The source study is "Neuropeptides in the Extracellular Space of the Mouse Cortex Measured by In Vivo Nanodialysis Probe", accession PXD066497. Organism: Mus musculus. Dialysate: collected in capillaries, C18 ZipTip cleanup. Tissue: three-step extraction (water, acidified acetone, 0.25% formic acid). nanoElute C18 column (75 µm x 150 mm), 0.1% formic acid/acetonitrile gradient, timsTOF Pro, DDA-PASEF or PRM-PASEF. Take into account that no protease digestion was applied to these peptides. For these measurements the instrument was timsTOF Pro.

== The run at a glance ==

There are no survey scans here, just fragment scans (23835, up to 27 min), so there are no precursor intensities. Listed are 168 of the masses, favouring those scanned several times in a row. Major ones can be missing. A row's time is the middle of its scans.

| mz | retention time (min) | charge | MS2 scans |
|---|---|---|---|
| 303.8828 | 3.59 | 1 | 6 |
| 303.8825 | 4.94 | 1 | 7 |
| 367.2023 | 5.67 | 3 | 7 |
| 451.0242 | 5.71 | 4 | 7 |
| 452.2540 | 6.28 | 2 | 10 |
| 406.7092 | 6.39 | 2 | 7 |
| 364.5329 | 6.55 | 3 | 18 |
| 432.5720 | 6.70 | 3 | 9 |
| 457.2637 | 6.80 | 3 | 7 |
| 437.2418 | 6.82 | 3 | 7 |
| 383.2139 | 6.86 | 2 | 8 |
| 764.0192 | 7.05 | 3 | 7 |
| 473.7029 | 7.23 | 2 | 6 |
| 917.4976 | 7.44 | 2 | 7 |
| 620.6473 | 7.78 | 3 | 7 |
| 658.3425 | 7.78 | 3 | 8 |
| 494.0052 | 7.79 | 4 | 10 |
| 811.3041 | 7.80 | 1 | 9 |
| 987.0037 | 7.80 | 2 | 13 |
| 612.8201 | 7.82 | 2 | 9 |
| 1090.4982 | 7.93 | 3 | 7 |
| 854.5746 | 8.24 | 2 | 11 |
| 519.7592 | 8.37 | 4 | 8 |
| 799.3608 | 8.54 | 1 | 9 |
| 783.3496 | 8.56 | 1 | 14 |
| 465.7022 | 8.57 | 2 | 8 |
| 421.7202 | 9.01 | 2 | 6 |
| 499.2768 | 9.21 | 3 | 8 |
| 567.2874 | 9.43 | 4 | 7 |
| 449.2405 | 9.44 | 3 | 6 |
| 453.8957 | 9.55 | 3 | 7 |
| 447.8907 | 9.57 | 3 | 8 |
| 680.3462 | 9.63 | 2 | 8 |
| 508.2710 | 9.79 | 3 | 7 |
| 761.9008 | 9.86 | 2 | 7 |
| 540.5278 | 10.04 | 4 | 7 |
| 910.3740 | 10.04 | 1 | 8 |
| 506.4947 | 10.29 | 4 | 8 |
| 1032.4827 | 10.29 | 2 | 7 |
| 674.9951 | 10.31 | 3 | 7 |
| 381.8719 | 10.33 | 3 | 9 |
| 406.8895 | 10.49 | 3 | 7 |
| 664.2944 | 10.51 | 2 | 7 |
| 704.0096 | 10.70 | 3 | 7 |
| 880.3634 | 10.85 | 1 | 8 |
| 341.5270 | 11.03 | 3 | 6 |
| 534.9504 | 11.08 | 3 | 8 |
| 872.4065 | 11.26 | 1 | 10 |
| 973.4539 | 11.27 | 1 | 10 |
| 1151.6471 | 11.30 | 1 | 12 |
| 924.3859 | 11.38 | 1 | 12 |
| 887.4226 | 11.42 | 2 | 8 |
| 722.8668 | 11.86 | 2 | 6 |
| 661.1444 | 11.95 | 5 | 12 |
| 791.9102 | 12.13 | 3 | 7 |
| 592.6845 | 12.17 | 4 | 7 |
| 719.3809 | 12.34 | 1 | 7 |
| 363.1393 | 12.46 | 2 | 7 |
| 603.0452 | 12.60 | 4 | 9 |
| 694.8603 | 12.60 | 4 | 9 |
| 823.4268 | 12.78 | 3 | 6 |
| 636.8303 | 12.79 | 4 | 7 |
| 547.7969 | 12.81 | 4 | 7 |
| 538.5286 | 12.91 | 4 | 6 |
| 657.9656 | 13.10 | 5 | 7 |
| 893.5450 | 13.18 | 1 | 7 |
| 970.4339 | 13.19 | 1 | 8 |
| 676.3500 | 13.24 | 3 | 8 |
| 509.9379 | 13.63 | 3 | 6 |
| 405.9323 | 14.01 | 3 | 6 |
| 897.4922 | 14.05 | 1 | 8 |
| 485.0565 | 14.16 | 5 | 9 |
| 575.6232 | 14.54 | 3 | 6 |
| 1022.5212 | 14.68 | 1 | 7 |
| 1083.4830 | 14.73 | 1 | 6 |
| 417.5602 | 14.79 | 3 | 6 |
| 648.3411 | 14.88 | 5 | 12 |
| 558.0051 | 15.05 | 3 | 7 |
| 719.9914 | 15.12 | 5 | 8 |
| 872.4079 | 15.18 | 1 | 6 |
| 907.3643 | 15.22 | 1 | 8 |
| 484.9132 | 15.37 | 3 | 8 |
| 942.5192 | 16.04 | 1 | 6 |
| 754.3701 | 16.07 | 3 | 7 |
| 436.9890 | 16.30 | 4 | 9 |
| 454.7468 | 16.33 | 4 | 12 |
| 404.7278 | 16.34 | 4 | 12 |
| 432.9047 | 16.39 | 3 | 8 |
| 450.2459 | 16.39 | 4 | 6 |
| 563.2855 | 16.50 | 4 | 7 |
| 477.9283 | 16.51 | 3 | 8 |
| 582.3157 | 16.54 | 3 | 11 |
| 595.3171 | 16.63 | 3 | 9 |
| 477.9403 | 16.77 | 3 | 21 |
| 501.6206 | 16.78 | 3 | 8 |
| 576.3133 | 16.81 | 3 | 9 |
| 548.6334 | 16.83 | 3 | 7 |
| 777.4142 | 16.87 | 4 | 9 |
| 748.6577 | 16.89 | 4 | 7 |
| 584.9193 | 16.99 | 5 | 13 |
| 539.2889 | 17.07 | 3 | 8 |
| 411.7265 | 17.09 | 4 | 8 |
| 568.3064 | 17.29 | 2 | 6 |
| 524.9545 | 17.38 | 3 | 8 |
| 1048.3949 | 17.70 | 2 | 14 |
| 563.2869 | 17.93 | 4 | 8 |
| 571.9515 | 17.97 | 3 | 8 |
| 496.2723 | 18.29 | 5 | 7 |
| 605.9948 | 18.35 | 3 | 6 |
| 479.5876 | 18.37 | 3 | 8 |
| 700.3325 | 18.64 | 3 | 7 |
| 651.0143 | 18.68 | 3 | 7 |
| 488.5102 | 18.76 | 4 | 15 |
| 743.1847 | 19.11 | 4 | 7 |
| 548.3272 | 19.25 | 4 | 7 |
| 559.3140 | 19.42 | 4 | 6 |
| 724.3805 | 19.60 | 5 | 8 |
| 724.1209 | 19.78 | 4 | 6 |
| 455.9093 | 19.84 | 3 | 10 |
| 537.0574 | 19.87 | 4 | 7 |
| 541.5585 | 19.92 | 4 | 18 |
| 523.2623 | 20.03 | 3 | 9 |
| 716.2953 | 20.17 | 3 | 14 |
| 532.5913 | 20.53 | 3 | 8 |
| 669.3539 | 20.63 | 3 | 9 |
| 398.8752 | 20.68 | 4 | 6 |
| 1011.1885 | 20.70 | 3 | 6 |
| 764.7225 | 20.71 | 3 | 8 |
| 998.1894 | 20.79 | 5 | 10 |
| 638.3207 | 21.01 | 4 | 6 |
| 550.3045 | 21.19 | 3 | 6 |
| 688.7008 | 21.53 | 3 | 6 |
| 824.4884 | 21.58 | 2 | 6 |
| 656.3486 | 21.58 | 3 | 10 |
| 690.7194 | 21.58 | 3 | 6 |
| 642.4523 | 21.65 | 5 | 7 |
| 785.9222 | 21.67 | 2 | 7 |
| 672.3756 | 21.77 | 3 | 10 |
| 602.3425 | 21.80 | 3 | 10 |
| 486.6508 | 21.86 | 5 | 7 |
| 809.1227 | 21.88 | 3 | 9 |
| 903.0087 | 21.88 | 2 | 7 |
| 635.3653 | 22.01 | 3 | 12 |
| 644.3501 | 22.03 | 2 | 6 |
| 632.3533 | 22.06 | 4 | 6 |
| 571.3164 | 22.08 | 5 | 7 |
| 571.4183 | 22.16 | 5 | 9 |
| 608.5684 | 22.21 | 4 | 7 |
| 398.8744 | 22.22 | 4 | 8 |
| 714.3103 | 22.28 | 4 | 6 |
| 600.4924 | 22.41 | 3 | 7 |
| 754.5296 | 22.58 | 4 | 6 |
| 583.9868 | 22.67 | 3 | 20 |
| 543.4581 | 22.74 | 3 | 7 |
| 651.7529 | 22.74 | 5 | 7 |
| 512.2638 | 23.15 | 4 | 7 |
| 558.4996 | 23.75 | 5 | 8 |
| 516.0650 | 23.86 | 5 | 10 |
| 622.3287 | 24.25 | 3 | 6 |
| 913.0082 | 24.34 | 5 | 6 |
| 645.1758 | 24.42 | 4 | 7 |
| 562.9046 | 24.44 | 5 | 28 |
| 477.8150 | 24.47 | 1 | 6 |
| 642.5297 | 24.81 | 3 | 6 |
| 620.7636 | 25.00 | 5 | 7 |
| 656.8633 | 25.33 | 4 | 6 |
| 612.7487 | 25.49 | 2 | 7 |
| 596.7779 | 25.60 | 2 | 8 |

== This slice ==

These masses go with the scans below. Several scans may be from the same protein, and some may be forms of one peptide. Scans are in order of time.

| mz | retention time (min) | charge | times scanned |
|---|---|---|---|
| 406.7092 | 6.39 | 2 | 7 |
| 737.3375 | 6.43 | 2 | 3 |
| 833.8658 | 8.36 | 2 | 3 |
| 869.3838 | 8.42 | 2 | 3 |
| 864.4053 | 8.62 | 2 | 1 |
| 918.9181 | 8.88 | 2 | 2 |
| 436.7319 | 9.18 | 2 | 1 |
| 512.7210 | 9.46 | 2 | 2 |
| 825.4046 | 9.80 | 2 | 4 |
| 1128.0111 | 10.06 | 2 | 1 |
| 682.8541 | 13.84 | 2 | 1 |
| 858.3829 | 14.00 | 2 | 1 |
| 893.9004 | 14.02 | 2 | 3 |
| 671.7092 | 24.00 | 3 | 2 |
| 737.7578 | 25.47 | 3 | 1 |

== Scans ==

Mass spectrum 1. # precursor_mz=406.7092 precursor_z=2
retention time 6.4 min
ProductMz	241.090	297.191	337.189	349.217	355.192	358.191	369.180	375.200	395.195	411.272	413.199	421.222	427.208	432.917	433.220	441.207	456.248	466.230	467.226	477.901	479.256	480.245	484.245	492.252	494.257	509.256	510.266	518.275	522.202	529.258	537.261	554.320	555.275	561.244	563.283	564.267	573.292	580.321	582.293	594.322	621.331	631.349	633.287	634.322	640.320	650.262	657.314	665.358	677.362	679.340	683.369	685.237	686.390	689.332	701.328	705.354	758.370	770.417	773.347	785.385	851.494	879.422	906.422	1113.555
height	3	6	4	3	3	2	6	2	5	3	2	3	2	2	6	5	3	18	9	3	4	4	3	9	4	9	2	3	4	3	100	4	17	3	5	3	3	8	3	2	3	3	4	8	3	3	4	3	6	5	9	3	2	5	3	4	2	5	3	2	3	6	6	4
First choice: EKPTPSGP (confidence 0.90)
Assignments: y_6 (555.275), y_7 (683.369), b_3 (355.192), b_4 (456.248), b_6 (640.320), y_6-H2O (537.261), y_7-H2O (665.358), b_3-H2O (337.189), b_7-H2O (679.340)

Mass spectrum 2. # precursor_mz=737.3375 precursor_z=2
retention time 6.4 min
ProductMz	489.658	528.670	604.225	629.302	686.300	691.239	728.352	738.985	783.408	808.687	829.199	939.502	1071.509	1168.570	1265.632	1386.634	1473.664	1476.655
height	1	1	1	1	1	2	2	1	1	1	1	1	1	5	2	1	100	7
First choice: SEQRPGKSSGGPPCS (confidence 0.90)
Protein: Microtubule-associated protein 1A (Map1a, Q9QYR6)
Assignments: y_13++ (629.302), y_14 (1386.634), b_7 (783.408), b_11 (1071.509), b_12 (1168.570), b_13 (1265.632), precursor (1473.664)

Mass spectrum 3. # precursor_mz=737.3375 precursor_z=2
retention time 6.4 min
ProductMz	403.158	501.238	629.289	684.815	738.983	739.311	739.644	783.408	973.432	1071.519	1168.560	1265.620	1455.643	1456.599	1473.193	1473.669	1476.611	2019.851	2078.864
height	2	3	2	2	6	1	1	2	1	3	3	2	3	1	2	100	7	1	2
Same precursor as scan 2 and at about the same time. Shared peaks include that scan's b_7, b_11, b_12, b_13 and y_13++.
First choice: SEQRPGKSSGGPPCS (confidence 0.90)
Protein: Microtubule-associated protein 1A (Map1a, Q9QYR6)
Assignments: y_4 (403.158), y_11 (973.432), y_13++ (629.289), b_4 (501.238), b_7 (783.408), b_11 (1071.519), b_12 (1168.560), b_13 (1265.620), b_14++ (684.815), precursor (1473.669)

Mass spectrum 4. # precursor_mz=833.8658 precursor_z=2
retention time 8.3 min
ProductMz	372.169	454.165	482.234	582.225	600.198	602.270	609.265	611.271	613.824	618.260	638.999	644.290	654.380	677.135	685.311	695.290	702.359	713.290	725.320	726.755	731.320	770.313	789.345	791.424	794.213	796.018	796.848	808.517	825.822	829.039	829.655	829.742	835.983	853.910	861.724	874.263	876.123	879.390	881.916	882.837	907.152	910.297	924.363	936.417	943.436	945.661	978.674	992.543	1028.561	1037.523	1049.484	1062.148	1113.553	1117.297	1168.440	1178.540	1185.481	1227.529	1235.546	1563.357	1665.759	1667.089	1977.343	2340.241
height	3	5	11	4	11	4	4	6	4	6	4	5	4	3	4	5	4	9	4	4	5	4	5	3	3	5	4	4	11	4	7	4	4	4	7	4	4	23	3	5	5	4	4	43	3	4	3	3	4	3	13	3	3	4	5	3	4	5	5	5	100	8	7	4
First choice: EQSSGELGPGNEPAAHS (confidence 0.99)
Protein: Microtubule-associated protein 1A (Map1a, Q9QYR6)
Assignments: y_5 (482.234), y_6 (611.271), y_7 (725.320), y_9 (879.390), y_10 (936.417), y_11 (1049.484), y_12 (1178.540), y_13 (1235.546), b_7 (731.320), b_12 (1185.481)

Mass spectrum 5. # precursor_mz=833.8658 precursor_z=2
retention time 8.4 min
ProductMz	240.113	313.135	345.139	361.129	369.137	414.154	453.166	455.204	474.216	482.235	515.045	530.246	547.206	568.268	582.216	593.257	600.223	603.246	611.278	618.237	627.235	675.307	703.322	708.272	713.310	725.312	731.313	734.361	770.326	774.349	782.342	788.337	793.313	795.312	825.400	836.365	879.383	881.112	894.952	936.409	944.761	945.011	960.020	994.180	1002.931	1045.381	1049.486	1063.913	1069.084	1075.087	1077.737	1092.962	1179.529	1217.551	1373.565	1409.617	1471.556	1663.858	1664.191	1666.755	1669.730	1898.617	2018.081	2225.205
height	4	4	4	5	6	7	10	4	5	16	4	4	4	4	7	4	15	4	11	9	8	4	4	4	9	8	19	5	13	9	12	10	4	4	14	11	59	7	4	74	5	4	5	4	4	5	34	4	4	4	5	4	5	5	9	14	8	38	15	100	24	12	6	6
Same precursor as scan 4 and at about the same time. Shared peaks include scan 4's b_7, y_5, y_6, y_7, y_9, y_10 and y_11.
First choice: EQSSGELGPGNEPAAHS (confidence 0.99)
Protein: Microtubule-associated protein 1A (Map1a, Q9QYR6)
Assignments: y_5 (482.235), y_6 (611.278), y_7 (725.312), y_8 (782.342), y_9 (879.383), y_10 (936.409), y_11 (1049.486), y_15 (1409.617), b_3 (345.139), b_6 (618.237), b_7 (731.313), b_8 (788.337), y_6-H2O (593.257), y_13-H2O (1217.551), b_4-H2O (414.154), b_6-H2O (600.223), b_7-H2O (713.310), b_8-H2O (770.326), a_7 (703.322)

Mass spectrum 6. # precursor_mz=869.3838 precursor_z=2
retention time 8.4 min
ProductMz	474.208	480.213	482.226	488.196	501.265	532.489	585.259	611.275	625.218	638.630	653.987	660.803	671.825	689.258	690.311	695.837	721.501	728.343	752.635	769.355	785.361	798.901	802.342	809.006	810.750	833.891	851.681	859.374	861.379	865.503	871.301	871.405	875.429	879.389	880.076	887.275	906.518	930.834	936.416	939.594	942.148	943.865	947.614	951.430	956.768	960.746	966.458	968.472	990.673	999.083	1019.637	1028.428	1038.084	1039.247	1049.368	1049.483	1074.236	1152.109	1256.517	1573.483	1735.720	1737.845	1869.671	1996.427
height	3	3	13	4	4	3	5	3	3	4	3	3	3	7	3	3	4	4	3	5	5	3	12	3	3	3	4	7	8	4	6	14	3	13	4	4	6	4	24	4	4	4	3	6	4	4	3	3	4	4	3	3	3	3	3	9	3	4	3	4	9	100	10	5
Against scan 4, the neutral mass is about 71.04 Da heavier. Shared peaks include scan 4's y_5, y_6, y_9, y_10 and y_11. Shifted by that mass: that scan's b_7 to 802.342 (b_8 here), b_12 to 1256.517 (b_13 here).
First choice: AEQSSGELGPGNEPAAHS (confidence 0.90)
Protein: Microtubule-associated protein 1A (Map1a, Q9QYR6)
Assignments: y_5 (482.226), y_6 (611.275), y_9 (879.389), y_10 (936.416), y_11 (1049.483), y_16++ (769.355), b_7 (689.258), b_8 (802.342), b_9 (859.374), b_13 (1256.517), y_9-H2O (861.379)

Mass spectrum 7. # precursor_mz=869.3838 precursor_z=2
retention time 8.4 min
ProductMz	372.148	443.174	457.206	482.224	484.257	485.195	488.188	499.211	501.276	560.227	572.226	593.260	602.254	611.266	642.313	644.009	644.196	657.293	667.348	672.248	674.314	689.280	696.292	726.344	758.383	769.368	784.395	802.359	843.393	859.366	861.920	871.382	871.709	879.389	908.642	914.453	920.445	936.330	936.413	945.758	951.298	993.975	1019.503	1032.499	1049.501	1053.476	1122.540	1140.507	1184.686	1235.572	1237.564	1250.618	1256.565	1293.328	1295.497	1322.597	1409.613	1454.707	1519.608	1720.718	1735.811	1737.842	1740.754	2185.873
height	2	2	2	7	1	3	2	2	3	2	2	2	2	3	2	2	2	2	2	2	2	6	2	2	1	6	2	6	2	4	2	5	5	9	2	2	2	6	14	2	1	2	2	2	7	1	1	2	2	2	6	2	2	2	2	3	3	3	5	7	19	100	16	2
Same precursor as scan 6 and at about the same time. Recurring here: scan 6's b_8, b_9, y_9, y_10 and y_11.
First choice: AEQSSGELGPGNEPAAHS (confidence 0.90)
Protein: Microtubule-associated protein 1A (Map1a, Q9QYR6)
Assignments: y_9 (879.389), y_10 (936.413), y_11 (1049.501), y_13 (1235.572), y_14 (1322.597), y_15 (1409.613), b_6 (560.227), b_7 (689.280), b_8 (802.359), b_9 (859.366), y_6-H2O (593.260), b_5-H2O (485.195), b_7-NH3 (672.248)

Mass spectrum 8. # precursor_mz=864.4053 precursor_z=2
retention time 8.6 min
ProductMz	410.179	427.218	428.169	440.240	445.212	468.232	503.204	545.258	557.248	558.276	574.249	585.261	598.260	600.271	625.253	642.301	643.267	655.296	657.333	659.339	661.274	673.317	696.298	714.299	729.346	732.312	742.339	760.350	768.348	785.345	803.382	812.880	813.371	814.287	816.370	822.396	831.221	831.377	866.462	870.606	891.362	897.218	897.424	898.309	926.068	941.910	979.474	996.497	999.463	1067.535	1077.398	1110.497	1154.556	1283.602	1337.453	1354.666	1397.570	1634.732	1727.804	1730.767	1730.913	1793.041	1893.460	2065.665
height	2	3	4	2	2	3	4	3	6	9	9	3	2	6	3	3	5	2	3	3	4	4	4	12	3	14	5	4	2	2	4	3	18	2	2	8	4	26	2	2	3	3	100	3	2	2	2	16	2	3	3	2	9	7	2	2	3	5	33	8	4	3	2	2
First choice: ASQSAESAVPASSSKTYG (confidence 0.90)
Protein: Microtubule-associated protein 1A (Map1a, Q9QYR6)
Assignments: y_6 (642.301), y_7 (729.346), y_9 (897.424), y_10 (996.497), y_11 (1067.535), y_12 (1154.556), y_13 (1283.602), y_14 (1354.666), b_5 (445.212), b_6 (574.249), b_7 (661.274), b_8 (732.312), b_9 (831.377), b_11 (999.463), y_10-NH3 (979.474), b_5-NH3 (428.169), b_7-H2O (643.267), b_8-H2O (714.299), b_9-H2O (813.371), b_17-H2O (1634.732), a_9 (803.382), precursor (1727.804)

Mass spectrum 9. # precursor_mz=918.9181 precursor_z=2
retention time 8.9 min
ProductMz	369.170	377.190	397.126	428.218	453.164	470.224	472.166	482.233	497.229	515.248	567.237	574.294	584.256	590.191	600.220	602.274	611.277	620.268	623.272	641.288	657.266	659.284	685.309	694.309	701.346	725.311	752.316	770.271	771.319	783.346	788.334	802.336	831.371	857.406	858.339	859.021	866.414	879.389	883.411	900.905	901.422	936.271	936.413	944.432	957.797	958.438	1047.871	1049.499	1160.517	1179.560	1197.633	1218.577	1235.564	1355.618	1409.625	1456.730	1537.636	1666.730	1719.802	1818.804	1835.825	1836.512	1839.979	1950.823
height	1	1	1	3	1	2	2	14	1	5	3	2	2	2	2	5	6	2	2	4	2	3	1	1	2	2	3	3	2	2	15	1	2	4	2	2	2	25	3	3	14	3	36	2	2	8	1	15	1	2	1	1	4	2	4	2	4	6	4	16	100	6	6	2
Relative to scan 6, this peptide measures about 99.07 Da heavier. The peaks in common include scan 6's y_5, y_6, y_9, y_10 and y_11. Moved by the same mass: that scan's b_7 to 788.334 (b_8 here), b_8 to 901.422 (b_9 here), b_9 to 958.438 (b_10 here).
First choice: VAEQSSGELGPGNEPAAHS (confidence 0.99)
Protein: Microtubule-associated protein 1A (Map1a, Q9QYR6)
Assignments: y_5 (482.233), y_6 (611.277), y_7 (725.311), y_9 (879.389), y_10 (936.413), y_11 (1049.499), y_13 (1235.564), y_15 (1409.625), y_17 (1666.730), b_4 (428.218), b_5 (515.248), b_6 (602.274), b_8 (788.334), b_9 (901.422), b_10 (958.438), b_14 (1355.618), b_18++ (866.414), y_12-H2O (1160.517), b_5-H2O (497.229), b_6-H2O (584.256), b_7-H2O (641.288), b_8-NH3 (771.319), b_9-H2O (883.411), b_18-H2O++ (857.406), internal-PAAH (377.190)

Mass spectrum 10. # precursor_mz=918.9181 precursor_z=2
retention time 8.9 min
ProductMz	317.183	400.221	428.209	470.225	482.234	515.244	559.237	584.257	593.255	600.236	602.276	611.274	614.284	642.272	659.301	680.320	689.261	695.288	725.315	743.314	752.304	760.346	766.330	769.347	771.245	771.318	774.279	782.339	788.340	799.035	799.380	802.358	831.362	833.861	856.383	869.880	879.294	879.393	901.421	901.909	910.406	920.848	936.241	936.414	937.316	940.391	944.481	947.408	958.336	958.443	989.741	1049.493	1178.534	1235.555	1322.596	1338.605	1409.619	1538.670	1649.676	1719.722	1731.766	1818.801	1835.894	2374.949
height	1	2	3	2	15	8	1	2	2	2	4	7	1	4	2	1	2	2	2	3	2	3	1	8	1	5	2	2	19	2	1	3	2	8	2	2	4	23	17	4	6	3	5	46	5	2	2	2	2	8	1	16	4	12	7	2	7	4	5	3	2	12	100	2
The same precursor as scan 9 and at about the same time. Recurring here: that scan's y_5, y_6, y_7, y_9, y_10, y_11, y_13 and y_15.
First choice: VAEQSSGELGPGNEPAAHS (confidence 0.99)
Protein: Microtubule-associated protein 1A (Map1a, Q9QYR6)
Assignments: y_5 (482.234), y_6 (611.274), y_7 (725.315), y_8 (782.339), y_9 (879.393), y_10 (936.414), y_11 (1049.493), y_12 (1178.534), y_13 (1235.555), y_14 (1322.596), y_15 (1409.619), y_16++ (769.347), y_17++ (833.861), b_4 (428.209), b_5 (515.244), b_6 (602.276), b_7 (659.301), b_8 (788.340), b_9 (901.421), b_10 (958.443), b_18 (1731.766), y_16-H2O++ (760.346), y_17-NH3 (1649.676), b_6-H2O (584.257), b_7-NH3 (642.272), b_8-NH3 (771.318), precursor-NH3++ (910.406)

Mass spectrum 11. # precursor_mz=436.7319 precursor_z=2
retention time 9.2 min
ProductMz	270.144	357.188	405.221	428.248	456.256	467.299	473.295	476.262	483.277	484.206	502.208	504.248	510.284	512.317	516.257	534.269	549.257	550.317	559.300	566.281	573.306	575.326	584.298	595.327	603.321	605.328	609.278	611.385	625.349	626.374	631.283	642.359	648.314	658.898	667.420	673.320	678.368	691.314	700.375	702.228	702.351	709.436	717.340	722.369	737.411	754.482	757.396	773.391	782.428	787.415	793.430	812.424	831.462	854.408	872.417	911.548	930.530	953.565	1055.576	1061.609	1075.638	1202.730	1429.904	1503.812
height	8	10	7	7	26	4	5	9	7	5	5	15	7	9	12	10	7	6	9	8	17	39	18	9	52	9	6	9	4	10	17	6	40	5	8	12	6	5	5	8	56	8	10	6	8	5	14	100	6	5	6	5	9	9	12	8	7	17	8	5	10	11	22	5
First choice: VAERFPPG (confidence 0.99)
Protein: Microtubule-associated protein 1A (Map1a, Q9QYR6)
Assignments: y_3 (270.144), y_5 (573.306), y_6 (702.351), y_7 (773.391), b_4 (456.256), b_5 (603.321), b_6 (700.375), a_5 (575.326), internal-AER (357.188)

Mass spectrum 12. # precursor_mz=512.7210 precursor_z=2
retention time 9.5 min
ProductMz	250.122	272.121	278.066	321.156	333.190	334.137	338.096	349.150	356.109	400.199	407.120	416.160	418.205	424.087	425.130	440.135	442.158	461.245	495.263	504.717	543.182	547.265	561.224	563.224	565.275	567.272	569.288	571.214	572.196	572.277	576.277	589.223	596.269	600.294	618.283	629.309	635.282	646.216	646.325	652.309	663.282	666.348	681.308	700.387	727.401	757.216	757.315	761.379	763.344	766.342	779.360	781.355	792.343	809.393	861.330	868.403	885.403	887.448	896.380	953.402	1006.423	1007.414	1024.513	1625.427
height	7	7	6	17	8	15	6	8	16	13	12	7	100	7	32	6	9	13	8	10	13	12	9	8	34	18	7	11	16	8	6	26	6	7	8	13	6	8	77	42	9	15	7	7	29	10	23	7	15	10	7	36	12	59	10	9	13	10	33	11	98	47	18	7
First choice: QDESFPACK (confidence 0.99)
Protein: Microtubule-associated protein 1A (Map1a, Q9QYR6) (or a close relative)
Assignments: y_2 (250.122), y_3 (321.156), y_4 (418.205), y_5 (565.275), y_6 (652.309), y_7 (781.355), y_8 (896.380), y_4-H2O (400.199), y_6-NH3 (635.282), y_7-H2O (763.344), b_3-NH3 (356.109), b_4-H2O (442.158), b_5-H2O (589.223), b_7-H2O (757.315)

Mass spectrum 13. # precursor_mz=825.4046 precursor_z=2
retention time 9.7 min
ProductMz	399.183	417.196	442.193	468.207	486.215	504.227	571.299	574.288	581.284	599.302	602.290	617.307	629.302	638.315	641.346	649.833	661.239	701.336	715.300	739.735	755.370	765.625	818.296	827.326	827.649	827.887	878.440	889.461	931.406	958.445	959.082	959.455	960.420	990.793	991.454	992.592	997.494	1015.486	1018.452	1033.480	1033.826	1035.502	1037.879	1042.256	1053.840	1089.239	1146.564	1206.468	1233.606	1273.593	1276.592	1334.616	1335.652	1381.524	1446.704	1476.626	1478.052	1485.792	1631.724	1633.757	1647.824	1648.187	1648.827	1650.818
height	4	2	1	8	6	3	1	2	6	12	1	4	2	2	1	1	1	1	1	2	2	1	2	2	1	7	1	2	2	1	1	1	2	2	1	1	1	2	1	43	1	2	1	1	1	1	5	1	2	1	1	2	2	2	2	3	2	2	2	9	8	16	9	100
First choice: DTVTSIPSSRTEATQG (confidence 0.90)
Protein: Microtubule-associated protein 1A (Map1a, Q9QYR6)
Assignments: y_10 (1033.480), y_11 (1146.564), y_12 (1233.606), b_4 (417.196), b_5 (504.227), b_6 (617.307), b_14 (1446.704), y_10-H2O (1015.486), b_4-H2O (399.183), b_5-H2O (486.215), b_6-H2O (599.302), b_12-NH3++ (629.302)

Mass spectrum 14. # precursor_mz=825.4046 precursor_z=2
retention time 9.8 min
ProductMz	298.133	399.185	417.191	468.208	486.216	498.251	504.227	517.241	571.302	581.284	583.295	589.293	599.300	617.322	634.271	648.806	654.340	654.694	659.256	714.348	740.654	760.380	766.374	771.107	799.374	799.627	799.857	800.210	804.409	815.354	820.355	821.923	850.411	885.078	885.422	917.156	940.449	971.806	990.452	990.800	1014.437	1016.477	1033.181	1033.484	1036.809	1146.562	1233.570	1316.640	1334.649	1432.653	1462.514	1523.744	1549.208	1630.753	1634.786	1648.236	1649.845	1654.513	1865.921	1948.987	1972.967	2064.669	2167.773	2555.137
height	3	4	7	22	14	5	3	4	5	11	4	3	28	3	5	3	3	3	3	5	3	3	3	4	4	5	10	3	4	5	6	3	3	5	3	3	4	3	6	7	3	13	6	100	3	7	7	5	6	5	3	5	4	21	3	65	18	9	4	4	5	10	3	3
Same precursor as scan 13 and at about the same time. Recurring here: that scan's b_4, b_5, b_6, y_10 and y_11.
First choice: DTVTSIPSSRTEATQG (confidence 0.90)
Protein: Microtubule-associated protein 1A (Map1a, Q9QYR6)
Assignments: y_10 (1033.484), y_10++ (517.241), y_11 (1146.562), y_13 (1334.649), b_4 (417.191), b_5 (504.227), b_6 (617.322), b_7 (714.348), y_10-NH3 (1016.477), y_13-H2O (1316.640), b_3-H2O (298.133), b_4-H2O (399.185), b_5-H2O (486.216), b_6-H2O (599.300)

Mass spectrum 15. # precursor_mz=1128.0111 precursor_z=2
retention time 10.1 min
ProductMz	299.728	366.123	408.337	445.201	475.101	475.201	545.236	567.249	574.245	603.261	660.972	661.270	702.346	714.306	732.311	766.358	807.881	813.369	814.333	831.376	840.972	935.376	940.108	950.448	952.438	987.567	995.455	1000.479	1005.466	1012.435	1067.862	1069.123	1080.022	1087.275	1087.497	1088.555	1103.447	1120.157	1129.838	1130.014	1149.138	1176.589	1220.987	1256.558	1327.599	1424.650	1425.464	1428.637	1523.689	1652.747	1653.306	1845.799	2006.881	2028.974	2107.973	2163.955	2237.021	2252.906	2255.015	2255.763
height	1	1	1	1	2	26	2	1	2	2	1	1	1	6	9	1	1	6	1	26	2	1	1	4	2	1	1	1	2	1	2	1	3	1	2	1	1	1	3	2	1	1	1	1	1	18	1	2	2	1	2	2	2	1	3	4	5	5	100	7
Against scan 8, this peptide measures about 527.21 Da heavier. Recurring here: that scan's b_5, b_6, b_7, b_8 and b_9. Shifted by that mass: that scan's y_7 to 1256.558 (y_12 here), y_9 to 1424.650 (y_14 here), y_10 to 1523.689 (y_15 here).
First choice: ASQSAESAVPASSSKTYGAPETE (confidence 0.99)
Protein: Microtubule-associated protein 1A (Map1a, Q9QYR6)
Assignments: y_4 (475.201), y_6 (603.261), y_9 (995.455), y_12 (1256.558), y_13 (1327.599), y_14 (1424.650), y_15 (1523.689), b_5 (445.201), b_6 (574.245), b_7 (661.270), b_8 (732.311), b_9 (831.376), b_17 (1652.747), b_22 (2107.973), b_8-H2O (714.306), b_9-H2O (813.369), precursor (2255.015)

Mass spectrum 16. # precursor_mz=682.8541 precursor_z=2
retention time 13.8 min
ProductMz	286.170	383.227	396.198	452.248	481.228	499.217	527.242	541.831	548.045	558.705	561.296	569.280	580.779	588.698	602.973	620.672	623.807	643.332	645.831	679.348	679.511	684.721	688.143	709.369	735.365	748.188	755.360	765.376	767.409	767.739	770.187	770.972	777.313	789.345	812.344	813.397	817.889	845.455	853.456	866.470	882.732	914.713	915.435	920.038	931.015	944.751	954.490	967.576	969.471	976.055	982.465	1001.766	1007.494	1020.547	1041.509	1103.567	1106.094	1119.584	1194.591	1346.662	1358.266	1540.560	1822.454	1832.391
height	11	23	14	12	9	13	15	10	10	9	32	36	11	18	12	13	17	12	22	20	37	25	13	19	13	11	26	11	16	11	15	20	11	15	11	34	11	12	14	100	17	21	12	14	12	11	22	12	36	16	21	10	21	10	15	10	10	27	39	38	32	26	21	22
First choice: GLGPACPTREPPLG (confidence 0.90)
Protein: Microtubule-associated protein 1A (Map1a, Q9QYR6)
Assignments: y_3 (286.170), y_4 (383.227), y_8 (866.470), y_9 (969.471), y_11++ (569.280), y_12 (1194.591), b_10 (982.465), y_13-NH3++ (645.831), b_6-H2O (481.228)

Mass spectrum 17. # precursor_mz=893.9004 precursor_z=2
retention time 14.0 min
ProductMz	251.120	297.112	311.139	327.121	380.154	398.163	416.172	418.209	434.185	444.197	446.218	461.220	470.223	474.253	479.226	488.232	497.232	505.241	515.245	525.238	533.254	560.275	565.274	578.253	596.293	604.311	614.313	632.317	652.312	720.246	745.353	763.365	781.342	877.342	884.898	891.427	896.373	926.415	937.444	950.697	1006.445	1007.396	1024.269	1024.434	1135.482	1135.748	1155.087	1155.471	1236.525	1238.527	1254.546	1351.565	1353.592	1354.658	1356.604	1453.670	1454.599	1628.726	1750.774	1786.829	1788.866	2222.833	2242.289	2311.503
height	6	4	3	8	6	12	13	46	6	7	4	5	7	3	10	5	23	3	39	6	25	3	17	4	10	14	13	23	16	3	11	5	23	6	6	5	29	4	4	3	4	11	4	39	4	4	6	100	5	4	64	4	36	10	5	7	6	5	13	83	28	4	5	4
Compared with scan 12, the neutral mass is about 762.36 Da heavier. Recurring here: that scan's y_4, y_5, y_6, y_7 and y_8.
First choice: ASSSTVVMQDESFPACK (confidence 0.99)
Protein: Microtubule-associated protein 1A (Map1a, Q9QYR6) (or a close relative)
Assignments: y_4 (418.209), y_5 (565.274), y_6 (652.312), y_7 (781.342), y_8 (896.373), y_9 (1024.434), y_10 (1155.471), y_10++ (578.253), y_11 (1254.546), y_12 (1353.592), y_15 (1628.726), b_5 (434.185), b_6 (533.254), b_7 (632.317), b_8 (763.365), b_9 (891.427), b_10 (1006.445), b_11 (1135.482), y_9-NH3 (1007.396), y_11-H2O (1236.525), b_5-H2O (416.172), b_6-H2O (515.245), b_7-H2O (614.313), b_8-H2O (745.353), b_13-H2O (1351.565), precursor-H2O++ (884.898)

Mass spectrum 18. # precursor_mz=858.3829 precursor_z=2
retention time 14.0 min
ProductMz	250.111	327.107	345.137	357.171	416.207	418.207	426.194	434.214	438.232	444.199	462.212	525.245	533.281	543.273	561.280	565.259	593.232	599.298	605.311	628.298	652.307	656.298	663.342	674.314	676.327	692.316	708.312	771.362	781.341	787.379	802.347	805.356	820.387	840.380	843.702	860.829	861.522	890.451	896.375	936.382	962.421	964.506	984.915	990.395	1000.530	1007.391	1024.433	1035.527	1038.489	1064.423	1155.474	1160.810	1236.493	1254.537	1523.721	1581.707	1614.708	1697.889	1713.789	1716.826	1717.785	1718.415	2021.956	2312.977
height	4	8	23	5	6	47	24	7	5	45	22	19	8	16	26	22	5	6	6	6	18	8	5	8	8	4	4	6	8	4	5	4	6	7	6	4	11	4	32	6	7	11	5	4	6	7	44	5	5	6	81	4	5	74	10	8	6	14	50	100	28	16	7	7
Relative to scan 17, this peptide measures about 71.04 Da lighter. Shared peaks include that scan's y_4, y_6, y_7, y_8, y_9, y_10 and y_11. Shifted by that mass: that scan's b_6 to 462.212 (b_5 here), b_7 to 561.280 (b_6 here), b_8 to 692.316 (b_7 here), b_9 to 820.387 (b_8 here).
First choice: SSSTVVMQDESFPACK (confidence 0.99)
Protein: Microtubule-associated protein 1A (Map1a, Q9QYR6) (or a close relative)
Assignments: y_4 (418.207), y_6 (652.307), y_7 (781.341), y_8 (896.375), y_9 (1024.433), y_10 (1155.474), y_11 (1254.537), y_14++ (771.362), b_5 (462.212), b_6 (561.280), b_7 (692.316), b_8 (820.387), y_9-NH3 (1007.391), b_4-H2O (345.137), b_5-H2O (444.199), b_6-H2O (543.273), b_7-H2O (674.314)

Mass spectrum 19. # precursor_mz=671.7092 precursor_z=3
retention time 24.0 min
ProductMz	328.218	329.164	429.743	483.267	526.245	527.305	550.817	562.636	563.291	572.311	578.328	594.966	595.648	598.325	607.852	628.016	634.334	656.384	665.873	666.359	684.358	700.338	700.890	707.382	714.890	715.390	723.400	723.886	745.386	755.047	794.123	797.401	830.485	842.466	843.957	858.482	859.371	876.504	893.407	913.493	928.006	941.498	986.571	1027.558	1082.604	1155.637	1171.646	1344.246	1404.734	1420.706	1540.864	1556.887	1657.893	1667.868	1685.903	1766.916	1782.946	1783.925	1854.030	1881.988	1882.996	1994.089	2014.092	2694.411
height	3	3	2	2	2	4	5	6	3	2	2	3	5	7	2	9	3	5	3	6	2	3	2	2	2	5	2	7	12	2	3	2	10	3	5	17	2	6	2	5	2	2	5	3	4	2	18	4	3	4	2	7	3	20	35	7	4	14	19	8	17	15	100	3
First choice: [Acetyl]-AGRISAFLKNAWAKEPVL (confidence 0.99)
Protein: NADH dehydrogenase [ubiquinone] 1 alpha subcomplex subunit 3 (Ndufa3, Q9CQ91)
Assignments: y_3 (328.218), y_6 (656.384), y_7 (842.466), y_8 (913.493), y_9 (1027.558), y_10 (1155.637), y_10++ (578.328), b_6 (598.325), b_7 (745.386), b_8 (858.482), b_8++ (429.743), b_9 (986.571), b_10++ (550.817), b_11 (1171.646), b_13++ (714.890), b_14 (1556.887), b_15 (1685.903), b_16 (1782.946), b_17 (1881.988), b_17++ (941.498), b_10-H2O (1082.604), b_15-H2O (1667.868), a_8 (830.485), a_17 (1854.030), b_17 isotope (1882.996)

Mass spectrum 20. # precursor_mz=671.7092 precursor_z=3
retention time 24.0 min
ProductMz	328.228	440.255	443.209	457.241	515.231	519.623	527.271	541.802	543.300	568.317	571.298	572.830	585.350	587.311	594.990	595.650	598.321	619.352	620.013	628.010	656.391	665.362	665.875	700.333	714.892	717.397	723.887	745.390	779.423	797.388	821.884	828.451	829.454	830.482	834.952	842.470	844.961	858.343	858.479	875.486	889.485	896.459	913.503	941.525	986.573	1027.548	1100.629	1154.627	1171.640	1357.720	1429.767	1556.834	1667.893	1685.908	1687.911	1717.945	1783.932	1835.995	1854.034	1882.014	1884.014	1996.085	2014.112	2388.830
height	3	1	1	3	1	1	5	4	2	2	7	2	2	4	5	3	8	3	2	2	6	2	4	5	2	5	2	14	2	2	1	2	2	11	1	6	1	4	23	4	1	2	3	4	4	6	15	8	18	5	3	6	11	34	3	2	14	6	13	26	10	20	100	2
The same precursor as scan 19 and at about the same time. Shared peaks include scan 19's b_11, b_13++, b_15, b_17, y_6, y_7, y_8 and y_9.
First choice: [Acetyl]-AGRISAFLKNAWAKEPVL (confidence 0.99)
Protein: NADH dehydrogenase [ubiquinone] 1 alpha subcomplex subunit 3 (Ndufa3, Q9CQ91)
Assignments: y_3 (328.228), y_5 (585.350), y_6 (656.391), y_7 (842.470), y_8 (913.503), y_9 (1027.548), b_4 (440.255), b_6 (598.321), b_7 (745.390), b_8 (858.479), b_9 (986.573), b_10 (1100.629), b_11 (1171.640), b_12 (1357.720), b_13++ (714.892), b_15 (1685.908), b_17 (1882.014), b_17++ (941.525), y_14-NH3 (1556.834), b_10-H2O++ (541.802), b_11-NH3 (1154.627), b_15-H2O (1667.893), b_15-NH3++ (834.952), a_7 (717.397), a_8 (830.482)

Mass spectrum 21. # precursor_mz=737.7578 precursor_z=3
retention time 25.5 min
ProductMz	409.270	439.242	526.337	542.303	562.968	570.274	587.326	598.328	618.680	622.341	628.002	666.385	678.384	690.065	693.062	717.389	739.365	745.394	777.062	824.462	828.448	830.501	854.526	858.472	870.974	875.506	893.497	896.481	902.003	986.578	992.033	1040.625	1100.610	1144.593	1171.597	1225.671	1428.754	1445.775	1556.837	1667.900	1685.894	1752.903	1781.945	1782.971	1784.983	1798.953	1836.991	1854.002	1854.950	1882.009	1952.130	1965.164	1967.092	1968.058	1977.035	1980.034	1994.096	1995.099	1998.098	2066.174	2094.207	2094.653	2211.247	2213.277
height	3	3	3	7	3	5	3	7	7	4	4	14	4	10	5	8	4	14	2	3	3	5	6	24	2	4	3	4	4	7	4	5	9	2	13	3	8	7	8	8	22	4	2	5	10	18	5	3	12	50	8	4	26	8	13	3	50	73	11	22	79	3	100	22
Against scan 19, the neutral mass is about 198.15 Da heavier. The peaks in common include that scan's b_6, b_7, b_8, b_9, b_15, b_16 and b_17. Moved by the same mass: scan 19's y_6 to 854.526 (y_8 here), y_7 to 1040.625 (y_9 here).
First choice: [Acetyl]-AGRISAFLKNAWAKEPVLVV (confidence 0.99)
Protein: NADH dehydrogenase [ubiquinone] 1 alpha subcomplex subunit 3 (Ndufa3, Q9CQ91)
Assignments: y_8 (854.526), y_9 (1040.625), y_11 (1225.671), b_6 (598.328), b_7 (745.394), b_8 (858.472), b_9 (986.578), b_10 (1100.610), b_13 (1428.754), b_14 (1556.837), b_15 (1685.894), b_16 (1782.971), b_17 (1882.009), b_18 (1995.099), b_19 (2094.207), b_10-NH3++ (542.303), b_15-H2O (1667.900), a_18 (1967.092), a_19 (2066.174), precursor (2211.247)

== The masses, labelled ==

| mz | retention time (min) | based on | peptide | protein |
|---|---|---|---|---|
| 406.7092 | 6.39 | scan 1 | EKPTPSGP | - |
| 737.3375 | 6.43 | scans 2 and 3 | SEQRPGKSSGGPPCS | Map1a |
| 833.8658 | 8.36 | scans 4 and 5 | EQSSGELGPGNEPAAHS | Map1a |
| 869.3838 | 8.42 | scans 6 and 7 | AEQSSGELGPGNEPAAHS | Map1a |
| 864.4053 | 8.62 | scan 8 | ASQSAESAVPASSSKTYG | Map1a |
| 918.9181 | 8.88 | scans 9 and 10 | VAEQSSGELGPGNEPAAHS | Map1a |
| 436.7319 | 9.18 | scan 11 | VAERFPPG | Map1a |
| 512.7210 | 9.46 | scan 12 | QDESFPACK | Map1a (or a close relative) |
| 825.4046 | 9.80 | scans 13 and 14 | DTVTSIPSSRTEATQG | Map1a |
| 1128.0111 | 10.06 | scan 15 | ASQSAESAVPASSSKTYGAPETE | Map1a |
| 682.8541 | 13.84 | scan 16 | GLGPACPTREPPLG | Map1a |
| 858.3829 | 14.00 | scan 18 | SSSTVVMQDESFPACK | Map1a (or a close relative) |
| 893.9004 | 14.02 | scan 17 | ASSSTVVMQDESFPACK | Map1a (or a close relative) |
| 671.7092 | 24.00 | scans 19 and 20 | [Acetyl]-AGRISAFLKNAWAKEPVL | Ndufa3 |
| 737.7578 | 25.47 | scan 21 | [Acetyl]-AGRISAFLKNAWAKEPVLVV | Ndufa3 |

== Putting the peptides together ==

- Scans 2, 3, 4, 5, 6, 7, 8, 9, 10, 11, 12, 13, 14, 15, 16, 17 and 18: 12 peptides of Microtubule-associated protein 1A (Map1a, Q9QYR6). These scans cover residues 785-807, 869-884, 1949-1962, 2245-2252, 2255-2273, 2387-2401 and 2757-2773 of its 2776 residues. 3 of the peptides could also come from a close relative.
- Scans 19, 20 and 21: 2 peptides of NADH dehydrogenase [ubiquinone] 1 alpha subcomplex subunit 3 (Ndufa3, Q9CQ91). These scans cover residues 2-21 of its 84 residues.